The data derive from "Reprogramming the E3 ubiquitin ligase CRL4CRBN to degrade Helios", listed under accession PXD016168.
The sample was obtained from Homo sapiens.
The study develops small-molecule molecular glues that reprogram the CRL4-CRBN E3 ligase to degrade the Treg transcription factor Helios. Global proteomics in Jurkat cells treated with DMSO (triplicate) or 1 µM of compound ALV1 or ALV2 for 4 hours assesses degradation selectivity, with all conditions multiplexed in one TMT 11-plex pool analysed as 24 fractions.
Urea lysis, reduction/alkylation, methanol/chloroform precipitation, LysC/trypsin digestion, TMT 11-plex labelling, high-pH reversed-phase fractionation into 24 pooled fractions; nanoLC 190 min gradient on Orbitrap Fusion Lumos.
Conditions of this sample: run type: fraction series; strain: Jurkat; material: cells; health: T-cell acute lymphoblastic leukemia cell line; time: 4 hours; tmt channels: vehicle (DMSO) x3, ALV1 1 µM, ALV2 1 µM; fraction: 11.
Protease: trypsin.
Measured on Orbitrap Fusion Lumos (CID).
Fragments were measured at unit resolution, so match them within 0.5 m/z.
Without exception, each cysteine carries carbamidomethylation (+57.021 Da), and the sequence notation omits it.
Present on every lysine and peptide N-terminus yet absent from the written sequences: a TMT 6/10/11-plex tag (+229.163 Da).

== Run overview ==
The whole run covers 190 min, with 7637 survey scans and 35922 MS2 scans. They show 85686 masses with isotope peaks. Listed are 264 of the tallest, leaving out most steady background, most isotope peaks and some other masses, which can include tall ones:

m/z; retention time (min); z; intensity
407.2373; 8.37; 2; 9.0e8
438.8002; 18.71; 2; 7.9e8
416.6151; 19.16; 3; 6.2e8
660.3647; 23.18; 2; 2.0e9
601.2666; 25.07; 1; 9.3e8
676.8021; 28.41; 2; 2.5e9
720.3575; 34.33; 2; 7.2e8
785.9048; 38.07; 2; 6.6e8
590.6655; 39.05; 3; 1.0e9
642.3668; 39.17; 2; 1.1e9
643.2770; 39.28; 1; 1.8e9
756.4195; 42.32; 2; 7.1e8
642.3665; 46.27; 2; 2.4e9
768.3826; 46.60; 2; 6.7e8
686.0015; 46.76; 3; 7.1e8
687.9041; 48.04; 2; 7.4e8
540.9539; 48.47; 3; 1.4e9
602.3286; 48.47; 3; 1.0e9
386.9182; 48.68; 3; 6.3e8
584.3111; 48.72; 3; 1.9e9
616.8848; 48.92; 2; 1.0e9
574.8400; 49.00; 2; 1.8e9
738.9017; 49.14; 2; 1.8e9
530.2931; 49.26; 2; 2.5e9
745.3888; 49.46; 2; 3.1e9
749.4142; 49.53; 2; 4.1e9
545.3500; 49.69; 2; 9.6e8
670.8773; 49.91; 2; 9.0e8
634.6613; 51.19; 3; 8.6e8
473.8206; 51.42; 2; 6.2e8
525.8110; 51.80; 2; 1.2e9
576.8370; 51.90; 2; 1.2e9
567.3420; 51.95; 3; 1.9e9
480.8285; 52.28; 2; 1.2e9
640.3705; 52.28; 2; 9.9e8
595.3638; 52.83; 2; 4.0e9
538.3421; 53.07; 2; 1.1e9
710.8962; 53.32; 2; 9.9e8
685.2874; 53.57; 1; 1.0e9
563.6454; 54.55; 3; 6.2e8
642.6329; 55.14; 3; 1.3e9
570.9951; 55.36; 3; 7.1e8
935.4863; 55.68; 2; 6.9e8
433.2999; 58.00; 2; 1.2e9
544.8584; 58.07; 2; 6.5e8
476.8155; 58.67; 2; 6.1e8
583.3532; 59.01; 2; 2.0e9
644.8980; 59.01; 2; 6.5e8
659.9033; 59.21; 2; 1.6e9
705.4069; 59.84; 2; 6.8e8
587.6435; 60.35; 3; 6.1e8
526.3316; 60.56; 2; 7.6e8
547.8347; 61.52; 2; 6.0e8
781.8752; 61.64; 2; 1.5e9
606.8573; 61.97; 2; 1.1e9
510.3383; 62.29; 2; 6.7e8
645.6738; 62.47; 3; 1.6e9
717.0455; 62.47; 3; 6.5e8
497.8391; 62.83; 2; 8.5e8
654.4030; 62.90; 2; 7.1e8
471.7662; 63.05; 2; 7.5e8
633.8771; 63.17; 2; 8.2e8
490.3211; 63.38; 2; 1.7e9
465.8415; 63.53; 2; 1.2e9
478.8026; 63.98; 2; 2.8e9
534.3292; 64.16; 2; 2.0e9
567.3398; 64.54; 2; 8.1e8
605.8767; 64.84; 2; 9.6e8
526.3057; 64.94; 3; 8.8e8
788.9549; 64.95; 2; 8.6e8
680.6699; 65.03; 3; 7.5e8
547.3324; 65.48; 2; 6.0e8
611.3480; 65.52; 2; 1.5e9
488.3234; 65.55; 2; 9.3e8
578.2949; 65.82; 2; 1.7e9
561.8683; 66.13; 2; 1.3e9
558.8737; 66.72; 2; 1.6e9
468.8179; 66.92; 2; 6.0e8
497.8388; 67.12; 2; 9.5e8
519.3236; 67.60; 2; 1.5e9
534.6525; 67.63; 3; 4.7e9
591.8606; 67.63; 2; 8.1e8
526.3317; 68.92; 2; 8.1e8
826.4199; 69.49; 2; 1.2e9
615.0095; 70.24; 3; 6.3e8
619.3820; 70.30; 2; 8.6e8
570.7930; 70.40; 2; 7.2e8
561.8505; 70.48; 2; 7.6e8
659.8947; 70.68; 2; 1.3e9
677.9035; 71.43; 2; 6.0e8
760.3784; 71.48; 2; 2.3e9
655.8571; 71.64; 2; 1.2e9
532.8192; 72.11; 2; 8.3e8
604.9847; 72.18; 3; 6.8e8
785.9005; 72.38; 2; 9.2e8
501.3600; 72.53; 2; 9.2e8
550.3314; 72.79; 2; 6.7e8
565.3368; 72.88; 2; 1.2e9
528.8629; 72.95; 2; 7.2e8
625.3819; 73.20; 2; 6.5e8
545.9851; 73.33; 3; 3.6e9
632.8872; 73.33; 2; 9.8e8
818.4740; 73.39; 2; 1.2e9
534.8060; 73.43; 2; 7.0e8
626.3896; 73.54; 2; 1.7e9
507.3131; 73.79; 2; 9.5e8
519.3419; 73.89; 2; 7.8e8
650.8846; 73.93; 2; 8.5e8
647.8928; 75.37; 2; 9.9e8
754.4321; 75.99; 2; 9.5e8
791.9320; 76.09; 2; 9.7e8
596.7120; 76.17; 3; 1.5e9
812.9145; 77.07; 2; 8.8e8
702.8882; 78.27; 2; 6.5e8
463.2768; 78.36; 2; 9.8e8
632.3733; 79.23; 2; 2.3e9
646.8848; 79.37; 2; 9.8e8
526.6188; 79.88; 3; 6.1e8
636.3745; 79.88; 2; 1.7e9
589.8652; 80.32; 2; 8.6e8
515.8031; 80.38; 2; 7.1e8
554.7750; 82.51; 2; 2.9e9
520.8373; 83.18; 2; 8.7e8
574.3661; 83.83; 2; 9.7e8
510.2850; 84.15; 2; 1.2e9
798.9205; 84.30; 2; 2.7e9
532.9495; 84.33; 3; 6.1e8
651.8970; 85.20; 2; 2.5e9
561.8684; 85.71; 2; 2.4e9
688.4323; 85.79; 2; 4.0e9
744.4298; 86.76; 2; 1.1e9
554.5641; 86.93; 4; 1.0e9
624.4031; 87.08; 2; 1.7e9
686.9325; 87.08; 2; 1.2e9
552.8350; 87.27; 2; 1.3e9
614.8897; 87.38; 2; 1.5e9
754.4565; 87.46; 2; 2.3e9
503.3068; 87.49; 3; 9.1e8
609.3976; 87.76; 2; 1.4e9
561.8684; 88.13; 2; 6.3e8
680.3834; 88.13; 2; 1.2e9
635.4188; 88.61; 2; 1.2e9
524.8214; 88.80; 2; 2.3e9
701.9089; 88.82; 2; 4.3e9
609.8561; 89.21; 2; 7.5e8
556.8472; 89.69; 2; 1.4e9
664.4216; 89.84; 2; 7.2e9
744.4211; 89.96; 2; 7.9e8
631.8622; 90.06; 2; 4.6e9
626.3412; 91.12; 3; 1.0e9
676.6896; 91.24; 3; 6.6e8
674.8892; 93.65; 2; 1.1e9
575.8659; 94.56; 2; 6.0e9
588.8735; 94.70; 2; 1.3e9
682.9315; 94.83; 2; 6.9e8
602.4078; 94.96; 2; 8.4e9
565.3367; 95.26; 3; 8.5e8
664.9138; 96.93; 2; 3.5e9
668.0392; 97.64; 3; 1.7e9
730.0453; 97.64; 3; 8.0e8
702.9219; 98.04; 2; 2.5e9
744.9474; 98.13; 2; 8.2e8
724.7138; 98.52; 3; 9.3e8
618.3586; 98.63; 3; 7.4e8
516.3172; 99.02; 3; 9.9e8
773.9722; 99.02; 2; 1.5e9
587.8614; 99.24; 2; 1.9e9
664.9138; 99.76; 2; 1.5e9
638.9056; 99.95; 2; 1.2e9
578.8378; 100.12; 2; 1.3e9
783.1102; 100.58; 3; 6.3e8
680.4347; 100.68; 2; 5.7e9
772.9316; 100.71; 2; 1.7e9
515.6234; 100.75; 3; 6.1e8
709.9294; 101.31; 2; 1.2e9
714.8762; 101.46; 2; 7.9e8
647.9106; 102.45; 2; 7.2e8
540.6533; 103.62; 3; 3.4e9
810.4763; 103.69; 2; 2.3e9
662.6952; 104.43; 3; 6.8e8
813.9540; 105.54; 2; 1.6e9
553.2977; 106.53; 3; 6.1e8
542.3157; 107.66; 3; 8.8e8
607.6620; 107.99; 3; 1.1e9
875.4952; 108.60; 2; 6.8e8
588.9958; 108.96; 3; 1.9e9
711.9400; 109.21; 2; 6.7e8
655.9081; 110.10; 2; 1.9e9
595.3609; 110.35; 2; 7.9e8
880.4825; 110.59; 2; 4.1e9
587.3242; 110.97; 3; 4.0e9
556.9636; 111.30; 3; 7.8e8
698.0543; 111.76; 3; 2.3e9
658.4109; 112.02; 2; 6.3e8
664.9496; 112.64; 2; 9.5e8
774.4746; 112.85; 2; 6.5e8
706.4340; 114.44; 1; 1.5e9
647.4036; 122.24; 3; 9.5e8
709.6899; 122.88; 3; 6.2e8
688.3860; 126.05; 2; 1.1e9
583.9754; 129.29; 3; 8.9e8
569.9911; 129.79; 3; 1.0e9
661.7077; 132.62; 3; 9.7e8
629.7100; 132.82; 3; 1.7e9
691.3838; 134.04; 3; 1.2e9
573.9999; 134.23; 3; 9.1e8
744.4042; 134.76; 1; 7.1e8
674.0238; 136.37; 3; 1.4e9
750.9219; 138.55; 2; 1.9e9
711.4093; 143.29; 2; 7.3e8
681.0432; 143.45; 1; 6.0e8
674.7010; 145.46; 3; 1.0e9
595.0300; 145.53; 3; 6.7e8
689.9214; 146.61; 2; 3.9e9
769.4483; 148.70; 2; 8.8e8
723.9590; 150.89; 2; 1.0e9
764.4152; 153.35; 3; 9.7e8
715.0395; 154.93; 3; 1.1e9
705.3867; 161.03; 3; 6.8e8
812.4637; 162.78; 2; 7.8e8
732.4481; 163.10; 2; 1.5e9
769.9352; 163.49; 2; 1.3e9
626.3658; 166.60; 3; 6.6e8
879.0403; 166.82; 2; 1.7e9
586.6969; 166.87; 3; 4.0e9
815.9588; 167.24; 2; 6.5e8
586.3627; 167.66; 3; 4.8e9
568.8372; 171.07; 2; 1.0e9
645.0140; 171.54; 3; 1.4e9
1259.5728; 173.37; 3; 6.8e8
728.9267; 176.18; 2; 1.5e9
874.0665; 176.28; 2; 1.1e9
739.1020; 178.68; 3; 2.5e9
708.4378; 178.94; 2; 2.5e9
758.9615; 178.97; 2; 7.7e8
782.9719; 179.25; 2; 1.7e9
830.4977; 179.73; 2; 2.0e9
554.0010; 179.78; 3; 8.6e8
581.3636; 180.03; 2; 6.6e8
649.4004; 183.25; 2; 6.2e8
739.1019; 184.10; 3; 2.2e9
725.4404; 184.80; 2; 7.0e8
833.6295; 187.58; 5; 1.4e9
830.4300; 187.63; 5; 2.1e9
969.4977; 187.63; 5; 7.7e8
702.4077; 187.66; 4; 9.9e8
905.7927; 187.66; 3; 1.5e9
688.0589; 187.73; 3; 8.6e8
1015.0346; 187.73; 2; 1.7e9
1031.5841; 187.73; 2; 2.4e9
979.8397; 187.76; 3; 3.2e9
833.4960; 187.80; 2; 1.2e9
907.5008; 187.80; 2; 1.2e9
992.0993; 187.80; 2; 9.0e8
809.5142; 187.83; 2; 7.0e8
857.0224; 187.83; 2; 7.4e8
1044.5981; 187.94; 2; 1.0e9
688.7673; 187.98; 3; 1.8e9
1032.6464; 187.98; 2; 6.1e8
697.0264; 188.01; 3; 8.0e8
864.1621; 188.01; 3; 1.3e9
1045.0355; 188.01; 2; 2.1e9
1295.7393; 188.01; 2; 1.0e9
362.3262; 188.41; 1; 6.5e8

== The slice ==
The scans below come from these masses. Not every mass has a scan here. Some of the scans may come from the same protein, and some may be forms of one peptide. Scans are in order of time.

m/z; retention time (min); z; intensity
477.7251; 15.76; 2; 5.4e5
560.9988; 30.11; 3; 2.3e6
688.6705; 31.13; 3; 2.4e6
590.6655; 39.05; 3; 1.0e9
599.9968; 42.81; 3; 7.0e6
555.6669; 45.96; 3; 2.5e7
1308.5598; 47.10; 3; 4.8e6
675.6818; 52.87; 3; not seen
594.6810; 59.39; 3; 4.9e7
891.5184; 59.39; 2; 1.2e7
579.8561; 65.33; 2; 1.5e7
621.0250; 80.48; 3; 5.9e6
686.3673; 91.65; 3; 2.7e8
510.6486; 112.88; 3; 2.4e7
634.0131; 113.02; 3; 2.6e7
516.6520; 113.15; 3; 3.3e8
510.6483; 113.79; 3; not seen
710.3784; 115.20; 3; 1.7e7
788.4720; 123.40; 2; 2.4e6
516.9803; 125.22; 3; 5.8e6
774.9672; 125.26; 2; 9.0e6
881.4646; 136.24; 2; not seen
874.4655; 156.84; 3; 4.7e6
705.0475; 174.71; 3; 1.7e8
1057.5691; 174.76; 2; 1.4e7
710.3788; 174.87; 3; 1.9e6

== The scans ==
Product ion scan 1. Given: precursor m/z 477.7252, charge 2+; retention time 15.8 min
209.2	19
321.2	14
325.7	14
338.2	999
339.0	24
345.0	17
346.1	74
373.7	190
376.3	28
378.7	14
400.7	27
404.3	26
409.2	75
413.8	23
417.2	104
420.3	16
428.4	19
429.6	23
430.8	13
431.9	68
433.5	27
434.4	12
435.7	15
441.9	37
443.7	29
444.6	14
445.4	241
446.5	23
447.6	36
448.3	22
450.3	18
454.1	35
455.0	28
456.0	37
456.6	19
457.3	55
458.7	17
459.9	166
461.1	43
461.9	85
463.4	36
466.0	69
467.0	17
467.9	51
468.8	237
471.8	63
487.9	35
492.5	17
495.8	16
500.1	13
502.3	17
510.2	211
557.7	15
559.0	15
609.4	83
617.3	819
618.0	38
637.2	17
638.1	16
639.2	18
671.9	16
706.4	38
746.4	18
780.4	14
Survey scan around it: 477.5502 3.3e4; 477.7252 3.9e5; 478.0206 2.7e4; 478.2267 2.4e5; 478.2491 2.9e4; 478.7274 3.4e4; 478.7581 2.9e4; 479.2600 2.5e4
Annotation: no assignments
Plausible peptides: no reliable match

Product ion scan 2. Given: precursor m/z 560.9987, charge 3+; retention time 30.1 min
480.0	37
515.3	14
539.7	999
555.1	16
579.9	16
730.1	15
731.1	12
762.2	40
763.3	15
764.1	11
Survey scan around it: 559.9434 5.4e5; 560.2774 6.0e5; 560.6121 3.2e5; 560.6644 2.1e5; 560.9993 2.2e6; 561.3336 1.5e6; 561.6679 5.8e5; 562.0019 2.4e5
Annotation:
b4++: 480.0
Plausible peptides: {"EKLEAEM(ox)K": "strong"}
Protein: Structural maintenance of chromosomes protein 2 (SMC2, O95347)

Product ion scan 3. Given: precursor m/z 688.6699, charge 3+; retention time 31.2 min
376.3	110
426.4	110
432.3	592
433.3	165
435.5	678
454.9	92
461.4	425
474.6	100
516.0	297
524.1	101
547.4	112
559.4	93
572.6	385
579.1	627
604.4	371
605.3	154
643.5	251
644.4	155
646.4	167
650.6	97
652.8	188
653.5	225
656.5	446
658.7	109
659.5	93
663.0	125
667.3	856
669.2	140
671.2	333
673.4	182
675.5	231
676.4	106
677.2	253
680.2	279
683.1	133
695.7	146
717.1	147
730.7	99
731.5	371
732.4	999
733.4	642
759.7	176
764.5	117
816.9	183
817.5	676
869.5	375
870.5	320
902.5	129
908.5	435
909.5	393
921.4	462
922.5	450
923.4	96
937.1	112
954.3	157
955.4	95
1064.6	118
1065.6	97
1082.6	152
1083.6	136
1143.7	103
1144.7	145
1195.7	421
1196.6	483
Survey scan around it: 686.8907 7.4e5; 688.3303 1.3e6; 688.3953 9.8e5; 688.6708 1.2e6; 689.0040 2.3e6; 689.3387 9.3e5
Annotation:
y4: 432.3
y5: 547.4
y6: 604.4
y7: 675.5
y8: 732.4
y9: 869.5
y9++: 435.5
y12++: 579.1
y16++: 817.5
b3: 559.4
b4: 646.4
b6: 908.5
b8: 1082.6
b9: 1195.7
b10++: 667.3
b11++: 695.7
b13++: 759.7
b14++: 816.9
y9-H2O++: 426.4
b8-H2O: 1064.6
y4 iso1: 433.3
y6 iso1: 605.3
y7 iso1: 676.4
b8-H2O iso1: 1065.6
Plausible peptides: {"NSQSFDSSLHGAGN(deam)GISR": "strong"}
Protein: SLAIN motif-containing protein 1 (SLAIN1, Q8ND83)

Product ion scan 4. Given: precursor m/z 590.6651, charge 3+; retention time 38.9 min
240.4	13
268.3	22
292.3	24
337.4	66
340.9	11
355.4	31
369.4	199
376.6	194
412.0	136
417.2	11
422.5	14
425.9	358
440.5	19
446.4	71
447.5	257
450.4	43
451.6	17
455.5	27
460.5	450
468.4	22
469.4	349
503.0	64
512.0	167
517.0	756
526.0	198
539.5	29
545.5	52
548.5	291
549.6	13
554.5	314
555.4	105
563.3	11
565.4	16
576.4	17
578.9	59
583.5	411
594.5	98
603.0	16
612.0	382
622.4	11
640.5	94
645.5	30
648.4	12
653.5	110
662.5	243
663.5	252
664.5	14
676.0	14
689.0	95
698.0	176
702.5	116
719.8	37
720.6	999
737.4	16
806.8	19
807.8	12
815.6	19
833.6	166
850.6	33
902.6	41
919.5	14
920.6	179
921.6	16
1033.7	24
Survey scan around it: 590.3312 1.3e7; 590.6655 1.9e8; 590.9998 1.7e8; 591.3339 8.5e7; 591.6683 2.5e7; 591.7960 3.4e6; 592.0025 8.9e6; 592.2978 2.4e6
Annotation:
y1: 376.6
y2: 447.5
y3: 548.5
y4: 663.5
y5: 720.6
y6: 833.6
y7: 920.6
y8: 1033.7
y10++: 594.5
b2: 446.4
b3: 583.5
b3++: 292.3
b5++: 369.4
b6: 850.6
b6++: 425.9
b7++: 469.4
b8++: 526.0
b9++: 554.5
b10++: 612.0
b12++: 698.0
y4-H2O: 645.5
y5-H2O: 702.5
y7-H2O: 902.6
b9-H2O++: 545.5
b11-H2O++: 653.5
b12-H2O++: 689.0
b7-H2O++ or y7++: 460.5
b8-H2O++ or y8++: 517.0
b11++ or b4-H2O: 662.5
y3 iso1: 549.6
y4 iso1: 664.5
y7 iso1: 921.6
Plausible peptides: {"SEHPGLSIGDTAK": "very strong"}
Protein: High mobility group protein B2 (HMGB2, P26583)

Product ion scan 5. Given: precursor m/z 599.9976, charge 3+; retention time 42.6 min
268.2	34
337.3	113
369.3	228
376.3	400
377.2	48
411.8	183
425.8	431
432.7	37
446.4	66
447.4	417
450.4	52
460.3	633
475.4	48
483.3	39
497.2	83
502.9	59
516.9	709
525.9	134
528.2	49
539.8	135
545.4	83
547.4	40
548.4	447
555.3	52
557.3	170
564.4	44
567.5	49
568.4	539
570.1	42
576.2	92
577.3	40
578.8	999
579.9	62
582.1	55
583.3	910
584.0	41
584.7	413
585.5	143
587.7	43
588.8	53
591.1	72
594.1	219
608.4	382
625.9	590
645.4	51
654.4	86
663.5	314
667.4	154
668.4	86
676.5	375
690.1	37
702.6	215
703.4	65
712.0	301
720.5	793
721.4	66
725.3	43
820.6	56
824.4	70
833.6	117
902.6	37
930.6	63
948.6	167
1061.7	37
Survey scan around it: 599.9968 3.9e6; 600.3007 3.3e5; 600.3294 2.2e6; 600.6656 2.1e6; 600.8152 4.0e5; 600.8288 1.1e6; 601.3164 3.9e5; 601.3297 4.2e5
Relative to scan 4, this peptide measures about 28.00 Da heavier. The peaks in common include that scan's b5++, b6++, y1, y2, y3, y4, y5 and y6. Moved by the same mass, divided by the ion's charge: that scan's b7++ to 483.3, b8++ to 539.8, b9++ to 568.4, b10++ to 625.9, b12++ to 712.0.
Annotation:
y1: 376.3
y2: 447.4
y3: 548.4
y4: 663.5
y5: 720.5
y6: 833.6
y7: 948.6
y8: 1061.7
y10++: 608.4
b2: 446.4
b3: 583.3
b5++: 369.3
b6++: 425.8
b7++: 483.3
b8++: 539.8
b9++: 568.4
b10++: 625.9
b11++: 676.5
b12++: 712.0
y4-H2O: 645.4
y7-H2O: 930.6
b11-H2O++: 667.4
a3: 555.3
precursor-H2O+++: 594.1
y1 iso1: 377.2
y5 iso1: 721.4
Plausible peptides: {"SEHPGLS(fo)IGDTAK": "strong"}
Protein: High mobility group protein B2 (HMGB2, P26583)

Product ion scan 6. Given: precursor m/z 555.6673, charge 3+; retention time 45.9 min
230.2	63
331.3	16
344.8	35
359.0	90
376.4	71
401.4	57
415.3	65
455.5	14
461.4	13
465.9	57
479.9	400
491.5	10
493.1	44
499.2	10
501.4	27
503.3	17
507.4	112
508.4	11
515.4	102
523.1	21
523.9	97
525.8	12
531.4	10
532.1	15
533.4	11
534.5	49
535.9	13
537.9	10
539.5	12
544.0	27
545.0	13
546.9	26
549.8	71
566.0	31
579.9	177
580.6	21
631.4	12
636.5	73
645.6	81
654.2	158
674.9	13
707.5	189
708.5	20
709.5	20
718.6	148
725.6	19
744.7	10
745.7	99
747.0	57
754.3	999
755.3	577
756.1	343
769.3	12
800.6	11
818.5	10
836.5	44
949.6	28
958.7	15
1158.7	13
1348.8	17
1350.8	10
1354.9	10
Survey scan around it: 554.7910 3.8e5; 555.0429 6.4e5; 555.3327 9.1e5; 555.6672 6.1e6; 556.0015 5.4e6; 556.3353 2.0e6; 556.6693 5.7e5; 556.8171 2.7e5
Annotation:
y1: 376.4
y2: 507.4
y4: 707.5
y5: 836.5
y6: 949.6
y7++: 654.2
b2++: 359.0
b3++: 415.3
b4: 958.7
b4++: 479.9
b5++: 515.4
b6: 1158.7
b6++: 579.9
b7++: 645.6
precursor-H2O+++: 549.8
y2 iso1: 508.4
y4 iso1: 708.5
Plausible peptides: {"EKLEAEMK": "very strong"}
Protein: Structural maintenance of chromosomes protein 2 (SMC2, O95347)

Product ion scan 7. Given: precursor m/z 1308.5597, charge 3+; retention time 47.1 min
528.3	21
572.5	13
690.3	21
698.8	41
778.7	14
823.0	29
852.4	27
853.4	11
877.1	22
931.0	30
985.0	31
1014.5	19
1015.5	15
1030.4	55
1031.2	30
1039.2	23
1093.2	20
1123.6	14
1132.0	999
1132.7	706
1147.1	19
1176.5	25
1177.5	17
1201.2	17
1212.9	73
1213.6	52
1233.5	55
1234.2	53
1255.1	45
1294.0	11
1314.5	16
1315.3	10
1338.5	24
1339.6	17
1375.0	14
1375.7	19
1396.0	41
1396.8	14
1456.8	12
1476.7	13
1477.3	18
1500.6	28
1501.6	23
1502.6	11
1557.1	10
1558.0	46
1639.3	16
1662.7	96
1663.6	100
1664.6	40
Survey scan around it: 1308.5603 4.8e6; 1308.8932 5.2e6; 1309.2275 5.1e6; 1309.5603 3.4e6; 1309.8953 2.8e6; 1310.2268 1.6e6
Annotation: no assignments
Plausible peptides: unidentified

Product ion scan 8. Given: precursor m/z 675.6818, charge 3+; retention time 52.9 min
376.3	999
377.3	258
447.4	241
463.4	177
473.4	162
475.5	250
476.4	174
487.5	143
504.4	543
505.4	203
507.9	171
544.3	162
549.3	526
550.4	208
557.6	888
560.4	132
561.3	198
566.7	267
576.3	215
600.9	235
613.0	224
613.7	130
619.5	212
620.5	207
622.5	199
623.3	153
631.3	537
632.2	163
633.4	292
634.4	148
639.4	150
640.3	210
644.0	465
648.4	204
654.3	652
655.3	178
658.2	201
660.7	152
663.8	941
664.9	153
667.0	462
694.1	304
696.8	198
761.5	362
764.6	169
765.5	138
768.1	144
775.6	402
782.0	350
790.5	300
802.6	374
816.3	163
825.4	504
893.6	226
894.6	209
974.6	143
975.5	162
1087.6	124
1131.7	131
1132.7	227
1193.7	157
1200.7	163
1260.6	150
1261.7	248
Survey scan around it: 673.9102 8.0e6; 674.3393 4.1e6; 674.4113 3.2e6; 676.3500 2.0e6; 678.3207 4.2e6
Annotation:
y1: 376.3
y2: 504.4
y3: 633.4
y4: 764.6
y5: 893.6
y5++: 447.4
b7++: 473.4
b9: 1131.7
b9++: 566.7
b10: 1260.6
b10++: 631.3
y6-H2O: 974.6
y6-NH3: 975.5
b9-H2O++ or b3: 557.6
y1 iso1: 377.3
y2 iso1: 505.4
y3 iso1: 634.4
Plausible peptides: {"VVEDEGSSVEMEQK via the M+1 peak": "moderate"}
Protein: Coiled-coil domain-containing protein 82 (CCDC82, Q8N4S0), if the peptide is right

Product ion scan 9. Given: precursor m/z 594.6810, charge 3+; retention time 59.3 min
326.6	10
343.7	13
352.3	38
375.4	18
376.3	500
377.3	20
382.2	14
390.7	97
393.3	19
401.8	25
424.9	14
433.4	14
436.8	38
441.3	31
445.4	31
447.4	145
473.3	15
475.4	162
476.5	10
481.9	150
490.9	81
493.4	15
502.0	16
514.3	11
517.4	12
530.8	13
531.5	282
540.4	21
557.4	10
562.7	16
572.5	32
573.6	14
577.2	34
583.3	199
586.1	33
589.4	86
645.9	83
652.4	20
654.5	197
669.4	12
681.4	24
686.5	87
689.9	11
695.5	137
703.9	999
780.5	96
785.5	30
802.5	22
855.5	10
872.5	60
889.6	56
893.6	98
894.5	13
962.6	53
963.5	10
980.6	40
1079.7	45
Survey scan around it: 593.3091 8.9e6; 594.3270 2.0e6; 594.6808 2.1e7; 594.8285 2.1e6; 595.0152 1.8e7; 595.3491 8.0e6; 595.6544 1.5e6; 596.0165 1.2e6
Annotation:
y1: 376.3
y2: 475.4
y3: 589.4
y4++: 352.3
y5: 802.5
y5++: 401.8
y6: 889.6
y6++: 445.4
b2: 441.3
b5: 780.5
b5++: 390.7
b6: 893.6
b6++: 447.4
b7: 980.6
b7++: 490.9
b8: 1079.7
b8++: 540.4
b10++: 654.5
b11++: 703.9
y3-NH3: 572.5
y4-NH3: 686.5
y5-NH3: 785.5
y6-NH3: 872.5
b7-H2O: 962.6
b7-H2O++: 481.9
b8-H2O++: 531.5
y1 iso1: 377.3
y2 iso1: 476.5
y3-NH3 iso1: 573.6
b6 iso1: 894.5
Plausible peptides: {"PNPNQISVNNVK": "very strong"}
Protein: Metastasis-associated protein MTA1 (MTA1, Q13330)

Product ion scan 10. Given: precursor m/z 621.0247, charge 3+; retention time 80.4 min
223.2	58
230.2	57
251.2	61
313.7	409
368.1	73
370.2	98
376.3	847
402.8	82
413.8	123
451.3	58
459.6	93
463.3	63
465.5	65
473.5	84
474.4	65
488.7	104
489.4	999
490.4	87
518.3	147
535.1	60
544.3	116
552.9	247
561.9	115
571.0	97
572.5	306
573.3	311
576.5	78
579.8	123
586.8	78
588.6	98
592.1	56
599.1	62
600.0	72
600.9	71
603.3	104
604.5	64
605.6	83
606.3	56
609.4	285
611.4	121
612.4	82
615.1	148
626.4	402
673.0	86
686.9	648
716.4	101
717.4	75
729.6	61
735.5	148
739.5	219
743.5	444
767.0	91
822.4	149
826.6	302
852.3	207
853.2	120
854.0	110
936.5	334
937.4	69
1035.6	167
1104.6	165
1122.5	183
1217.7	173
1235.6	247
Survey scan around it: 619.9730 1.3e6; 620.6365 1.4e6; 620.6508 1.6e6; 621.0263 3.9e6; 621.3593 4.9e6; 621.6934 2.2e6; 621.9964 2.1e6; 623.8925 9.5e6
Annotation:
y1: 376.3
y2: 489.4
y3: 626.4
y3++: 313.7
y4: 739.5
y5: 826.6
y5++: 413.8
y6++: 463.3
y11++: 767.0
b3: 572.5
b4: 735.5
b5: 822.4
b6: 936.5
b7: 1035.6
b7++: 518.3
b8: 1122.5
b8++: 561.9
b9: 1235.6
b10++: 686.9
b11++: 743.5
b8-H2O: 1104.6
b8-H2O++: 552.9
b9-H2O: 1217.7
a3: 544.3
y3-NH3 or b9-H2O++: 609.4
precursor-H2O+++: 615.1
y2 iso1: 490.4
b6 iso1: 937.4
Plausible peptides: {"VENYSNVSIHLK": "very strong"}
Protein: Coiled-coil domain-containing protein 82 (CCDC82, Q8N4S0)

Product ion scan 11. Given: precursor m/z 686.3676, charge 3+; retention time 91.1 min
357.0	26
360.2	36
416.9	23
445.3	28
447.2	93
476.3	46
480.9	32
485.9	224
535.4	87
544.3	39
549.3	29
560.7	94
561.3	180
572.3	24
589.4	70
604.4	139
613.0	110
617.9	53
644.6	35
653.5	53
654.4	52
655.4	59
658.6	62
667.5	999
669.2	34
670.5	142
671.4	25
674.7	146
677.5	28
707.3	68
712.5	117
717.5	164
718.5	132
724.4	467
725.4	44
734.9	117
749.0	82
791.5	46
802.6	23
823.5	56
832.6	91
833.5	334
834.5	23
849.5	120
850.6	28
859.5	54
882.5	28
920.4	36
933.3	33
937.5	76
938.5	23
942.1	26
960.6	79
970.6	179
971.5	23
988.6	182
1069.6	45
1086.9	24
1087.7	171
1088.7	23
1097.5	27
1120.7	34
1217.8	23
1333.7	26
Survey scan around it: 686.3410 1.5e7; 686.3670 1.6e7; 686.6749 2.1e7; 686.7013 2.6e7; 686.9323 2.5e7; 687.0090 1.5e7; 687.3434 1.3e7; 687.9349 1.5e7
Annotation:
y4: 476.3
y5: 589.4
y6: 718.5
y7: 833.5
y8: 970.6
y8++: 485.9
b2: 445.3
b4: 655.4
b5: 712.5
b6: 859.5
b7: 988.6
b8: 1087.7
b8++: 544.3
b9++: 613.0
b10++: 670.5
b11++: 734.9
b12++: 791.5
b15++: 942.1
a7: 960.6
y9++ or b8-H2O++: 535.4
y7 iso1: 834.5
b8 iso1: 1088.7
Plausible peptides: {"QSPLGFEVHDEITVTR": "very strong"}
Protein: Structural maintenance of chromosomes protein 2 (SMC2, O95347)

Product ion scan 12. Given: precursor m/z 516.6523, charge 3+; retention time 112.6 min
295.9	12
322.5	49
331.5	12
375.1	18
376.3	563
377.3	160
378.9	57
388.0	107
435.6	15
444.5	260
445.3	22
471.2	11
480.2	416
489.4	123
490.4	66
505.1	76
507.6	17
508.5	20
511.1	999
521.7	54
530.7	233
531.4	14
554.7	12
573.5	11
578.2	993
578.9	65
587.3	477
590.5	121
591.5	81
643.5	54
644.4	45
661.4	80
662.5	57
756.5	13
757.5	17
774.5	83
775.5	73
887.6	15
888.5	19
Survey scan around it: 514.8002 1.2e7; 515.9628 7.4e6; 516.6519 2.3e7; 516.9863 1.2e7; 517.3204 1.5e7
Annotation:
y1: 376.3
y2: 489.4
y3: 590.5
y7++: 508.5
b7++: 480.2
b8++: 530.7
b9++: 587.3
b9-H2O++: 578.2
y5++ or b5++: 388.0
y6++ or b6++: 444.5
y5 or b5: 774.5
precursor-H2O+++: 511.1
y1 iso1: 377.3
Plausible peptides: {"SSEQILATLK": "strong"}
Protein: Pre-mRNA-processing factor 19 (PRPF19, Q9UMS4)

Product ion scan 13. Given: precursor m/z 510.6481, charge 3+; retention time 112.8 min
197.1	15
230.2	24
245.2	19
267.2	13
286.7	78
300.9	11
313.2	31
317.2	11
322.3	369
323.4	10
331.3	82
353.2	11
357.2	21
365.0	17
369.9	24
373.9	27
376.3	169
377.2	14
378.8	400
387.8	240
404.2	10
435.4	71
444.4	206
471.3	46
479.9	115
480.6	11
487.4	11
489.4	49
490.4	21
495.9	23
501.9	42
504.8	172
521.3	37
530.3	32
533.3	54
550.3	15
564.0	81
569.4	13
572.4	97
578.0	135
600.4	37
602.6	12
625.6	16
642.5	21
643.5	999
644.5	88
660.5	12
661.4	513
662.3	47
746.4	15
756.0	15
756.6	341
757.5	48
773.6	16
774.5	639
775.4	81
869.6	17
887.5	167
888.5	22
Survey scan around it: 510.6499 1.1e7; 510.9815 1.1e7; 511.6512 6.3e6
Annotation: no assignments
Plausible peptides: not identified

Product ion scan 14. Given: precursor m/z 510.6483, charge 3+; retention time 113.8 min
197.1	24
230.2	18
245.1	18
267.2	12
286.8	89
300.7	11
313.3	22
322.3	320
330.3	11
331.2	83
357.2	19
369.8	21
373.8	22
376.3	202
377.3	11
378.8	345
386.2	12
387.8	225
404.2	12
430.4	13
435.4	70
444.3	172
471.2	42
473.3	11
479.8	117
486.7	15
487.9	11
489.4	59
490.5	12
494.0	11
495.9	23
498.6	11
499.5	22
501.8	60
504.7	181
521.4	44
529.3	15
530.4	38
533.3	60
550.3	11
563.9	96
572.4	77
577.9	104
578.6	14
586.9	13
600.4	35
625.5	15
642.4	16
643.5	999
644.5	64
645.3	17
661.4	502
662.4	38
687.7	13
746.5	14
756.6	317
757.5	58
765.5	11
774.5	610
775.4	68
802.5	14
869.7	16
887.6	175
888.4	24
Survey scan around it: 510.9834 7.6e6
Annotation: no assignments
Plausible peptides: not identified

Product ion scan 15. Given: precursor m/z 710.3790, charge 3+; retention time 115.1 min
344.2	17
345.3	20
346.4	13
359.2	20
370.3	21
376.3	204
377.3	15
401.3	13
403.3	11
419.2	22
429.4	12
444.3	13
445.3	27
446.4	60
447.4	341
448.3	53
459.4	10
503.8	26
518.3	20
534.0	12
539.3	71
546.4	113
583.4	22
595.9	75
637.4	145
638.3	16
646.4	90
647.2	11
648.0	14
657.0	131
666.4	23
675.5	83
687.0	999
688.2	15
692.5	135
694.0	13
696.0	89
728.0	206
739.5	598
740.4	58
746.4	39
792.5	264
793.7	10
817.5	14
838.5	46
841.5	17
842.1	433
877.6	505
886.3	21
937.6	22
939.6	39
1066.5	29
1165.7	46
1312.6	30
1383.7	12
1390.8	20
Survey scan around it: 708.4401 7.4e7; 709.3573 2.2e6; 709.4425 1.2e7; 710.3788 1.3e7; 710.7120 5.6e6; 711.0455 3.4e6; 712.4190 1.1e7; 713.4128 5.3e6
Annotation:
y1: 376.3
y2: 447.4
y3: 546.4
y4: 675.5
y5: 746.4
y6: 817.5
b6: 937.6
b7: 1066.5
b8: 1165.7
b8++: 583.4
b9: 1312.6
b9++: 657.0
b10: 1383.7
b10++: 692.5
b11++: 728.0
b12++: 792.5
b13++: 842.1
b14++: 877.6
y1 iso1: 377.3
y2 iso1: 448.3
Plausible peptides: {"SYESQIEVM(ox)AAEVAK": "very strong"}
Protein: Structural maintenance of chromosomes protein 2 (SMC2, O95347)

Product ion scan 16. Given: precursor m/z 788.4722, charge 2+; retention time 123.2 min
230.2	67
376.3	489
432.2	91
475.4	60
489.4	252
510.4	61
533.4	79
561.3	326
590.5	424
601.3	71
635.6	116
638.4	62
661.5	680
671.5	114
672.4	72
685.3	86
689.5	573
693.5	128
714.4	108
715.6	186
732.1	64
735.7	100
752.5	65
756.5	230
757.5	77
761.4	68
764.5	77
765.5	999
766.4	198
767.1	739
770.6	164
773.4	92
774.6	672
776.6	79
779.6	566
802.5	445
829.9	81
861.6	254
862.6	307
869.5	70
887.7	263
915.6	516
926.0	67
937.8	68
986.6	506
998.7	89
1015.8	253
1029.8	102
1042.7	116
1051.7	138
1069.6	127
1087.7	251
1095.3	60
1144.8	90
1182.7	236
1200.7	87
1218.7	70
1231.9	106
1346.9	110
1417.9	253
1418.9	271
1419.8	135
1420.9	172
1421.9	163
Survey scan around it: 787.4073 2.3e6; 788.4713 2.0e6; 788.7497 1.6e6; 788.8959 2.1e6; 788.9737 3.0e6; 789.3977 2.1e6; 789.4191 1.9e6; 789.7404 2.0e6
Compared with scan 12, the neutral mass is about 27.99 Da heavier. The peaks in common include scan 12's y1, y2 and y3.
Annotation:
y1: 376.3
y2: 489.4
y3: 590.5
y4: 661.5
y5: 774.6
y6: 887.7
y7: 1015.8
y8: 1144.8
y9: 1231.9
b2: 432.2
b3: 561.3
b4: 689.5
b5: 802.5
b6: 915.6
b7: 986.6
b8: 1087.7
b9: 1200.7
y5-H2O: 756.5
y7-NH3: 998.7
b4-H2O: 671.5
b8-H2O: 1069.6
b9-H2O: 1182.7
a3: 533.4
precursor-H2O++: 779.6
Plausible peptides: {"S(fo)SEQILATLK": "moderate", "SS(fo)EQILATLK": "very weak"}
Too few site-determining ions to place the modification firmly.
Protein: Pre-mRNA-processing factor 19 (PRPF19, Q9UMS4)

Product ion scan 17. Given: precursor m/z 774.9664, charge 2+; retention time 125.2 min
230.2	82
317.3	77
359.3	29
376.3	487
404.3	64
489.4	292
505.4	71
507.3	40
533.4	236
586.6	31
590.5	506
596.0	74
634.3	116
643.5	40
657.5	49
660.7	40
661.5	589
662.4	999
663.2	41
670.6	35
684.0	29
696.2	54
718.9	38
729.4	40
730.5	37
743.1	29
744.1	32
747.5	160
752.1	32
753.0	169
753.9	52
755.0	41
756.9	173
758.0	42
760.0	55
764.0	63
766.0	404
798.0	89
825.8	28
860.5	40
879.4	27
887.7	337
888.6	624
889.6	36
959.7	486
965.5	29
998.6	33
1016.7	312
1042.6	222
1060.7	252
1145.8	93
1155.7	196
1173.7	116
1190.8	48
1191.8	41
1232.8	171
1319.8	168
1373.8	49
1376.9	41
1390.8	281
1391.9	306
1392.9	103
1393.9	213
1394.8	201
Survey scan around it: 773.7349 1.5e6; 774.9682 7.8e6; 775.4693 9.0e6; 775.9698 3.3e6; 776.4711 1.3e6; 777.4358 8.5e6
Annotation:
y2: 489.4
y3: 590.5
y4: 661.5
y6: 887.7
y7: 1016.7
y8: 1145.8
y9: 1232.8
b1: 317.3
b2: 404.3
b3: 533.4
b4: 662.4
b6: 888.6
b7: 959.7
b8: 1060.7
b9: 1173.7
y1-NH3: 359.3
y4-H2O: 643.5
y7-H2O: 998.6
b8-H2O: 1042.6
b9-H2O: 1155.7
a3: 505.4
a4: 634.3
a5: 747.5
a6: 860.5
y1 or a2: 376.3
precursor-H2O++: 766.0
b6 iso1: 889.6
Plausible peptides: {"SSEQ(deam)ILATLK": "very strong"}
Protein: Pre-mRNA-processing factor 19 (PRPF19, Q9UMS4)

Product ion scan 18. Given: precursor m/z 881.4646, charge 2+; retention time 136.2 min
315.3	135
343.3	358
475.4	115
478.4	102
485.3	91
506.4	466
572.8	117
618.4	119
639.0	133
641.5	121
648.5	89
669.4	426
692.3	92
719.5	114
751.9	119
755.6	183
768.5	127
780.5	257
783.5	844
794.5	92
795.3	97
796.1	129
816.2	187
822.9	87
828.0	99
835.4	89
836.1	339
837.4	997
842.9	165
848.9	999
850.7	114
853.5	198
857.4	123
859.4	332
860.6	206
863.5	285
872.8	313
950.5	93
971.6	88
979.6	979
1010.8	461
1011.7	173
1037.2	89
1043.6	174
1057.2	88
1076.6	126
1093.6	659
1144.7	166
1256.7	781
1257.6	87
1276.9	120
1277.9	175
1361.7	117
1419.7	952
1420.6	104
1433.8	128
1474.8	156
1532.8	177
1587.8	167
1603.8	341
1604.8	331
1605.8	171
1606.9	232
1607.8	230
Annotation:
y5: 618.4
y6: 719.5
y8: 979.6
y9: 1093.6
y10: 1256.7
y11: 1419.7
b1: 343.3
b2: 506.4
b3: 669.4
b4: 783.5
b6: 1043.6
b7: 1144.7
b9: 1361.7
b10: 1474.8
b11: 1587.8
b5-NH3: 863.5
a1: 315.3
a2: 478.4
a3: 641.5
precursor-H2O++: 872.8
y10 iso1: 1257.6
y11 iso1: 1420.6
Plausible peptides: {"LYYNPYTGCIIR": "very strong"}
Protein: E3 ubiquitin-protein ligase SHPRH (SHPRH, Q149N8)

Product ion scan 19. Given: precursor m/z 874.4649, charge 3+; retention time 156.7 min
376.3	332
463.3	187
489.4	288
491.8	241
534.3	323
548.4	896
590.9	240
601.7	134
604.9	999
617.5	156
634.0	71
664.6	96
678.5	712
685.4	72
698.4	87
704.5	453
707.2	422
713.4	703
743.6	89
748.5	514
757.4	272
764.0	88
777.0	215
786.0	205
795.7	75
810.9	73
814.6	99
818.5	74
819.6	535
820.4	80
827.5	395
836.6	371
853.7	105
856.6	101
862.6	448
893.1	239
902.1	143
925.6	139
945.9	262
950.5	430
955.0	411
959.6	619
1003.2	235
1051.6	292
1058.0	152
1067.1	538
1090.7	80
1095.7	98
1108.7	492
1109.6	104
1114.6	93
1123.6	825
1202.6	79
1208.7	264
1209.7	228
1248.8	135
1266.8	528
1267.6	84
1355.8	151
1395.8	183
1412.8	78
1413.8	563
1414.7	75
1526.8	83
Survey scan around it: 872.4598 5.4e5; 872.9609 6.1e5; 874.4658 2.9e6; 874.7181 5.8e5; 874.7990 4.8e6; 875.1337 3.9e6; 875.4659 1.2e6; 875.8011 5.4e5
Annotation:
y1: 376.3
y2: 489.4
y3: 617.5
y4: 704.5
y5: 819.6
y6: 950.5
y7: 1051.6
y8: 1108.7
y9: 1209.7
y10: 1266.8
y10++: 634.0
y11: 1413.8
y12: 1526.8
y12++: 764.0
y16++: 955.0
b4: 713.4
b6: 925.6
b6++: 463.3
b7++: 491.8
b8: 1095.7
b9: 1208.7
b9++: 604.9
b10: 1355.8
b10++: 678.5
b11: 1412.8
b11++: 707.2
b12++: 757.4
b13++: 786.0
b14++: 836.6
b15++: 902.1
b16++: 959.6
b17++: 1003.2
b18++: 1067.1
b19++: 1123.6
y8-H2O: 1090.7
b12-H2O++: 748.5
b13-H2O++: 777.0
b14-H2O++: 827.5
b15-H2O++: 893.1
b18-H2O++: 1058.0
b19-H2O++: 1114.6
a3: 548.4
a4: 685.4
y11-H2O or b11-NH3: 1395.8
y8 iso1: 1109.6
y10 iso1: 1267.6
y11 iso1: 1414.7
Plausible peptides: {"AQFHPDGLIFGTGTMDSQIK": "very strong"}
Protein: Pre-mRNA-processing factor 19 (PRPF19, Q9UMS4)

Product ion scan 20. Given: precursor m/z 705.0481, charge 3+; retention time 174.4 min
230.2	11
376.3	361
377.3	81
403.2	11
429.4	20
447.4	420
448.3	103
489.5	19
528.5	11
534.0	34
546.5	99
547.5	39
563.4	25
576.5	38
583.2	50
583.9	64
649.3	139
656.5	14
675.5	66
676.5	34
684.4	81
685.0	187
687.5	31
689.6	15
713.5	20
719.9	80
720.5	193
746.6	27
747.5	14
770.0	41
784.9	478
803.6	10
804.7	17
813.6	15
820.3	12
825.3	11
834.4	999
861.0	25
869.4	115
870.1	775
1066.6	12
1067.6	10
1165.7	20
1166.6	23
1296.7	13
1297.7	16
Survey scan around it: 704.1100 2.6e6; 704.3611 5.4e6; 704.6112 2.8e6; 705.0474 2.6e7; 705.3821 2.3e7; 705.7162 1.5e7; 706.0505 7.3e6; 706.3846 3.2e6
Compared with scan 15, this peptide measures about 15.99 Da lighter. Recurring here: scan 15's b7, b8, b8++, y1, y2, y3 and y5. Moved by the same mass, divided by the ion's charge: that scan's b9 to 1296.7, b9++ to 649.3, b10++ to 684.4, b11++ to 719.9, b14++ to 869.4.
Annotation:
y1: 376.3
y2: 447.4
y3: 546.5
y5: 746.6
b7: 1066.6
b7++: 534.0
b8: 1165.7
b8++: 583.2
b9: 1296.7
b9++: 649.3
b10++: 684.4
b11++: 719.9
b14++: 869.4
y1 iso1: 377.3
y2 iso1: 448.3
y3 iso1: 547.5
y5 iso1: 747.5
Plausible peptides: {"SYESQIEVMAAEVAK": "very strong"}
Protein: Structural maintenance of chromosomes protein 2 (SMC2, O95347)

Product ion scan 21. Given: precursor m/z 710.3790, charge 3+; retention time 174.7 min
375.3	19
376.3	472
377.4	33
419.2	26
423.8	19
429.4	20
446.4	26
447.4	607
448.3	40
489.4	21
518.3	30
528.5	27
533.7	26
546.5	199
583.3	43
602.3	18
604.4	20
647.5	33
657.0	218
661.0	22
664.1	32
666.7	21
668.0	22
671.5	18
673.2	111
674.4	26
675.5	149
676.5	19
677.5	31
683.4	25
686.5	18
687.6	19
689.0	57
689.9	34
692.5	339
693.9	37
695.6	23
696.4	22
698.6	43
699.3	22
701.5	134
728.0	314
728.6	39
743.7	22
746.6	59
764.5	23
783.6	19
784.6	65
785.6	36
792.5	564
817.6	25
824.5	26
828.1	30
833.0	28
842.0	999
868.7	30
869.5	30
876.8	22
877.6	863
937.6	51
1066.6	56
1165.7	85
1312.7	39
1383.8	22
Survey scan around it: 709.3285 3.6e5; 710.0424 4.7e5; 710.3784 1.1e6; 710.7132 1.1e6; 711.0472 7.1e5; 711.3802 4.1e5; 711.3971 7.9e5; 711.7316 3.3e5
The same precursor as scan 15, but 60 min later. The peaks in common include that scan's b13++, b14++, y1, y2, y3, y4, y5 and y6.
Annotation:
y1: 376.3
y2: 447.4
y3: 546.5
y4: 675.5
y5: 746.6
y6: 817.6
b5: 824.5
b6: 937.6
b7: 1066.6
b8: 1165.7
b9: 1312.7
b9++: 657.0
b10: 1383.8
b10++: 692.5
b11++: 728.0
b12++: 792.5
b13++: 842.0
b14++: 877.6
y2-H2O: 429.4
y3-H2O: 528.5
b10-H2O++: 683.4
b13-H2O++: 833.0
y1 iso1: 377.4
y2 iso1: 448.3
y4 iso1: 676.5
Plausible peptides: {"SYESQIEVM(ox)AAEVAK": "very strong"}
Protein: Structural maintenance of chromosomes protein 2 (SMC2, O95347)

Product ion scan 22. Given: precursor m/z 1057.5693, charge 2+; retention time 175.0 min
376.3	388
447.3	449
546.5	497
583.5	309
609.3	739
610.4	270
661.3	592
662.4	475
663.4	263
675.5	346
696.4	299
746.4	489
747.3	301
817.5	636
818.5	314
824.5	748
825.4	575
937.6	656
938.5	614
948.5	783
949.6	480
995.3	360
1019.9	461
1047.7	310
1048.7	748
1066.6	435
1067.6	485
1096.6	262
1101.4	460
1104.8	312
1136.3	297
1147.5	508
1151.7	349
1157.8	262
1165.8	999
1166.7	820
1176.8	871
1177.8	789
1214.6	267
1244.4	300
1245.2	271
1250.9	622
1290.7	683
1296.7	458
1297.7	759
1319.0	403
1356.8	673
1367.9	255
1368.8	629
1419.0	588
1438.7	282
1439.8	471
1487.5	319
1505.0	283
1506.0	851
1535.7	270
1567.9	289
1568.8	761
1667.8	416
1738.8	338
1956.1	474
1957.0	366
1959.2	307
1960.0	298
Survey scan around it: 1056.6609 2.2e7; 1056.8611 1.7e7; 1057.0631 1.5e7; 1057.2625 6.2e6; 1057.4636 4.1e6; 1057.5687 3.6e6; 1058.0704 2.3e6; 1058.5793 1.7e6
Annotation:
y1: 376.3
y2: 447.3
y3: 546.5
y4: 675.5
y5: 746.4
y6: 817.5
y7: 948.5
y8: 1047.7
y9: 1176.8
y12: 1505.0
b3: 609.3
b4: 696.4
b5: 824.5
b6: 937.6
b7: 1066.6
b8: 1165.8
b9: 1296.7
b10: 1367.9
b11: 1438.7
b12: 1567.9
b3 iso1: 610.4
y5 iso1: 747.3
y6 iso1: 818.5
y7 iso1: 949.6
b8 iso1: 1166.7
y9 iso1: 1177.8
Plausible peptides: {"SYESQIEVMAAEVAK via the M+1 peak": "very strong"}
Protein: Structural maintenance of chromosomes protein 2 (SMC2, O95347)

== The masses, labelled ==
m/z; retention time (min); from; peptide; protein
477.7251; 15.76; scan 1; unknown; -
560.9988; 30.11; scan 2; EKLEAEM(ox)K; SMC2
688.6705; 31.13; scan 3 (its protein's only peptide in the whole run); NSQSFDSSLHGAGN(deam)GISR; SLAIN1 (rests on one peptide)
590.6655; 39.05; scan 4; SEHPGLSIGDTAK; HMGB2
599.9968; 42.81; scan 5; SEHPGLS(fo)IGDTAK; HMGB2
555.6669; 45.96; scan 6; EKLEAEMK; SMC2
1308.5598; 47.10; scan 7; unknown; -
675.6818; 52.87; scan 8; VVEDEGSSVEMEQK via the M+1 peak (uncertain); CCDC82, if the peptide is right
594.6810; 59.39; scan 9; PNPNQISVNNVK; MTA1
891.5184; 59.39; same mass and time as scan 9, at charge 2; PNPNQISVNNVK; MTA1
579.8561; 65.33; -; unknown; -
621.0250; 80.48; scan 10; VENYSNVSIHLK; CCDC82
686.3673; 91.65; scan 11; QSPLGFEVHDEITVTR; SMC2
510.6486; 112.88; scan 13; unknown; -
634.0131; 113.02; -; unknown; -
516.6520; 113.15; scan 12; SSEQILATLK; PRPF19
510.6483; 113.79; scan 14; unknown; -
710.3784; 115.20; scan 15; SYESQIEVM(ox)AAEVAK; SMC2
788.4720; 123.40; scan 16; S(fo)SEQILATLK (site uncertain); PRPF19
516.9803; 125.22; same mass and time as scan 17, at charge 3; SSEQ(deam)ILATLK; PRPF19
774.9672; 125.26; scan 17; SSEQ(deam)ILATLK; PRPF19
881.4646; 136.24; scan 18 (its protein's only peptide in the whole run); LYYNPYTGCIIR; SHPRH (rests on one peptide)
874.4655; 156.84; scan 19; AQFHPDGLIFGTGTMDSQIK; PRPF19
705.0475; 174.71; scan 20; SYESQIEVMAAEVAK; SMC2
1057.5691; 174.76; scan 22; SYESQIEVMAAEVAK via the M+1 peak; SMC2
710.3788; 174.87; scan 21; SYESQIEVM(ox)AAEVAK; SMC2

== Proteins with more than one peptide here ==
- Scans 2, 6, 11, 15, 20, 21 and 22: 3 peptides of Structural maintenance of chromosomes protein 2 (SMC2, O95347). These scans cover residues 90-105, 459-466 and 849-863 of its 1197 residues.
- Scans 12, 16, 17 and 19: 2 peptides of Pre-mRNA-processing factor 19 (PRPF19, Q9UMS4). These scans cover residues 252-261 and 356-375 of its 504 residues.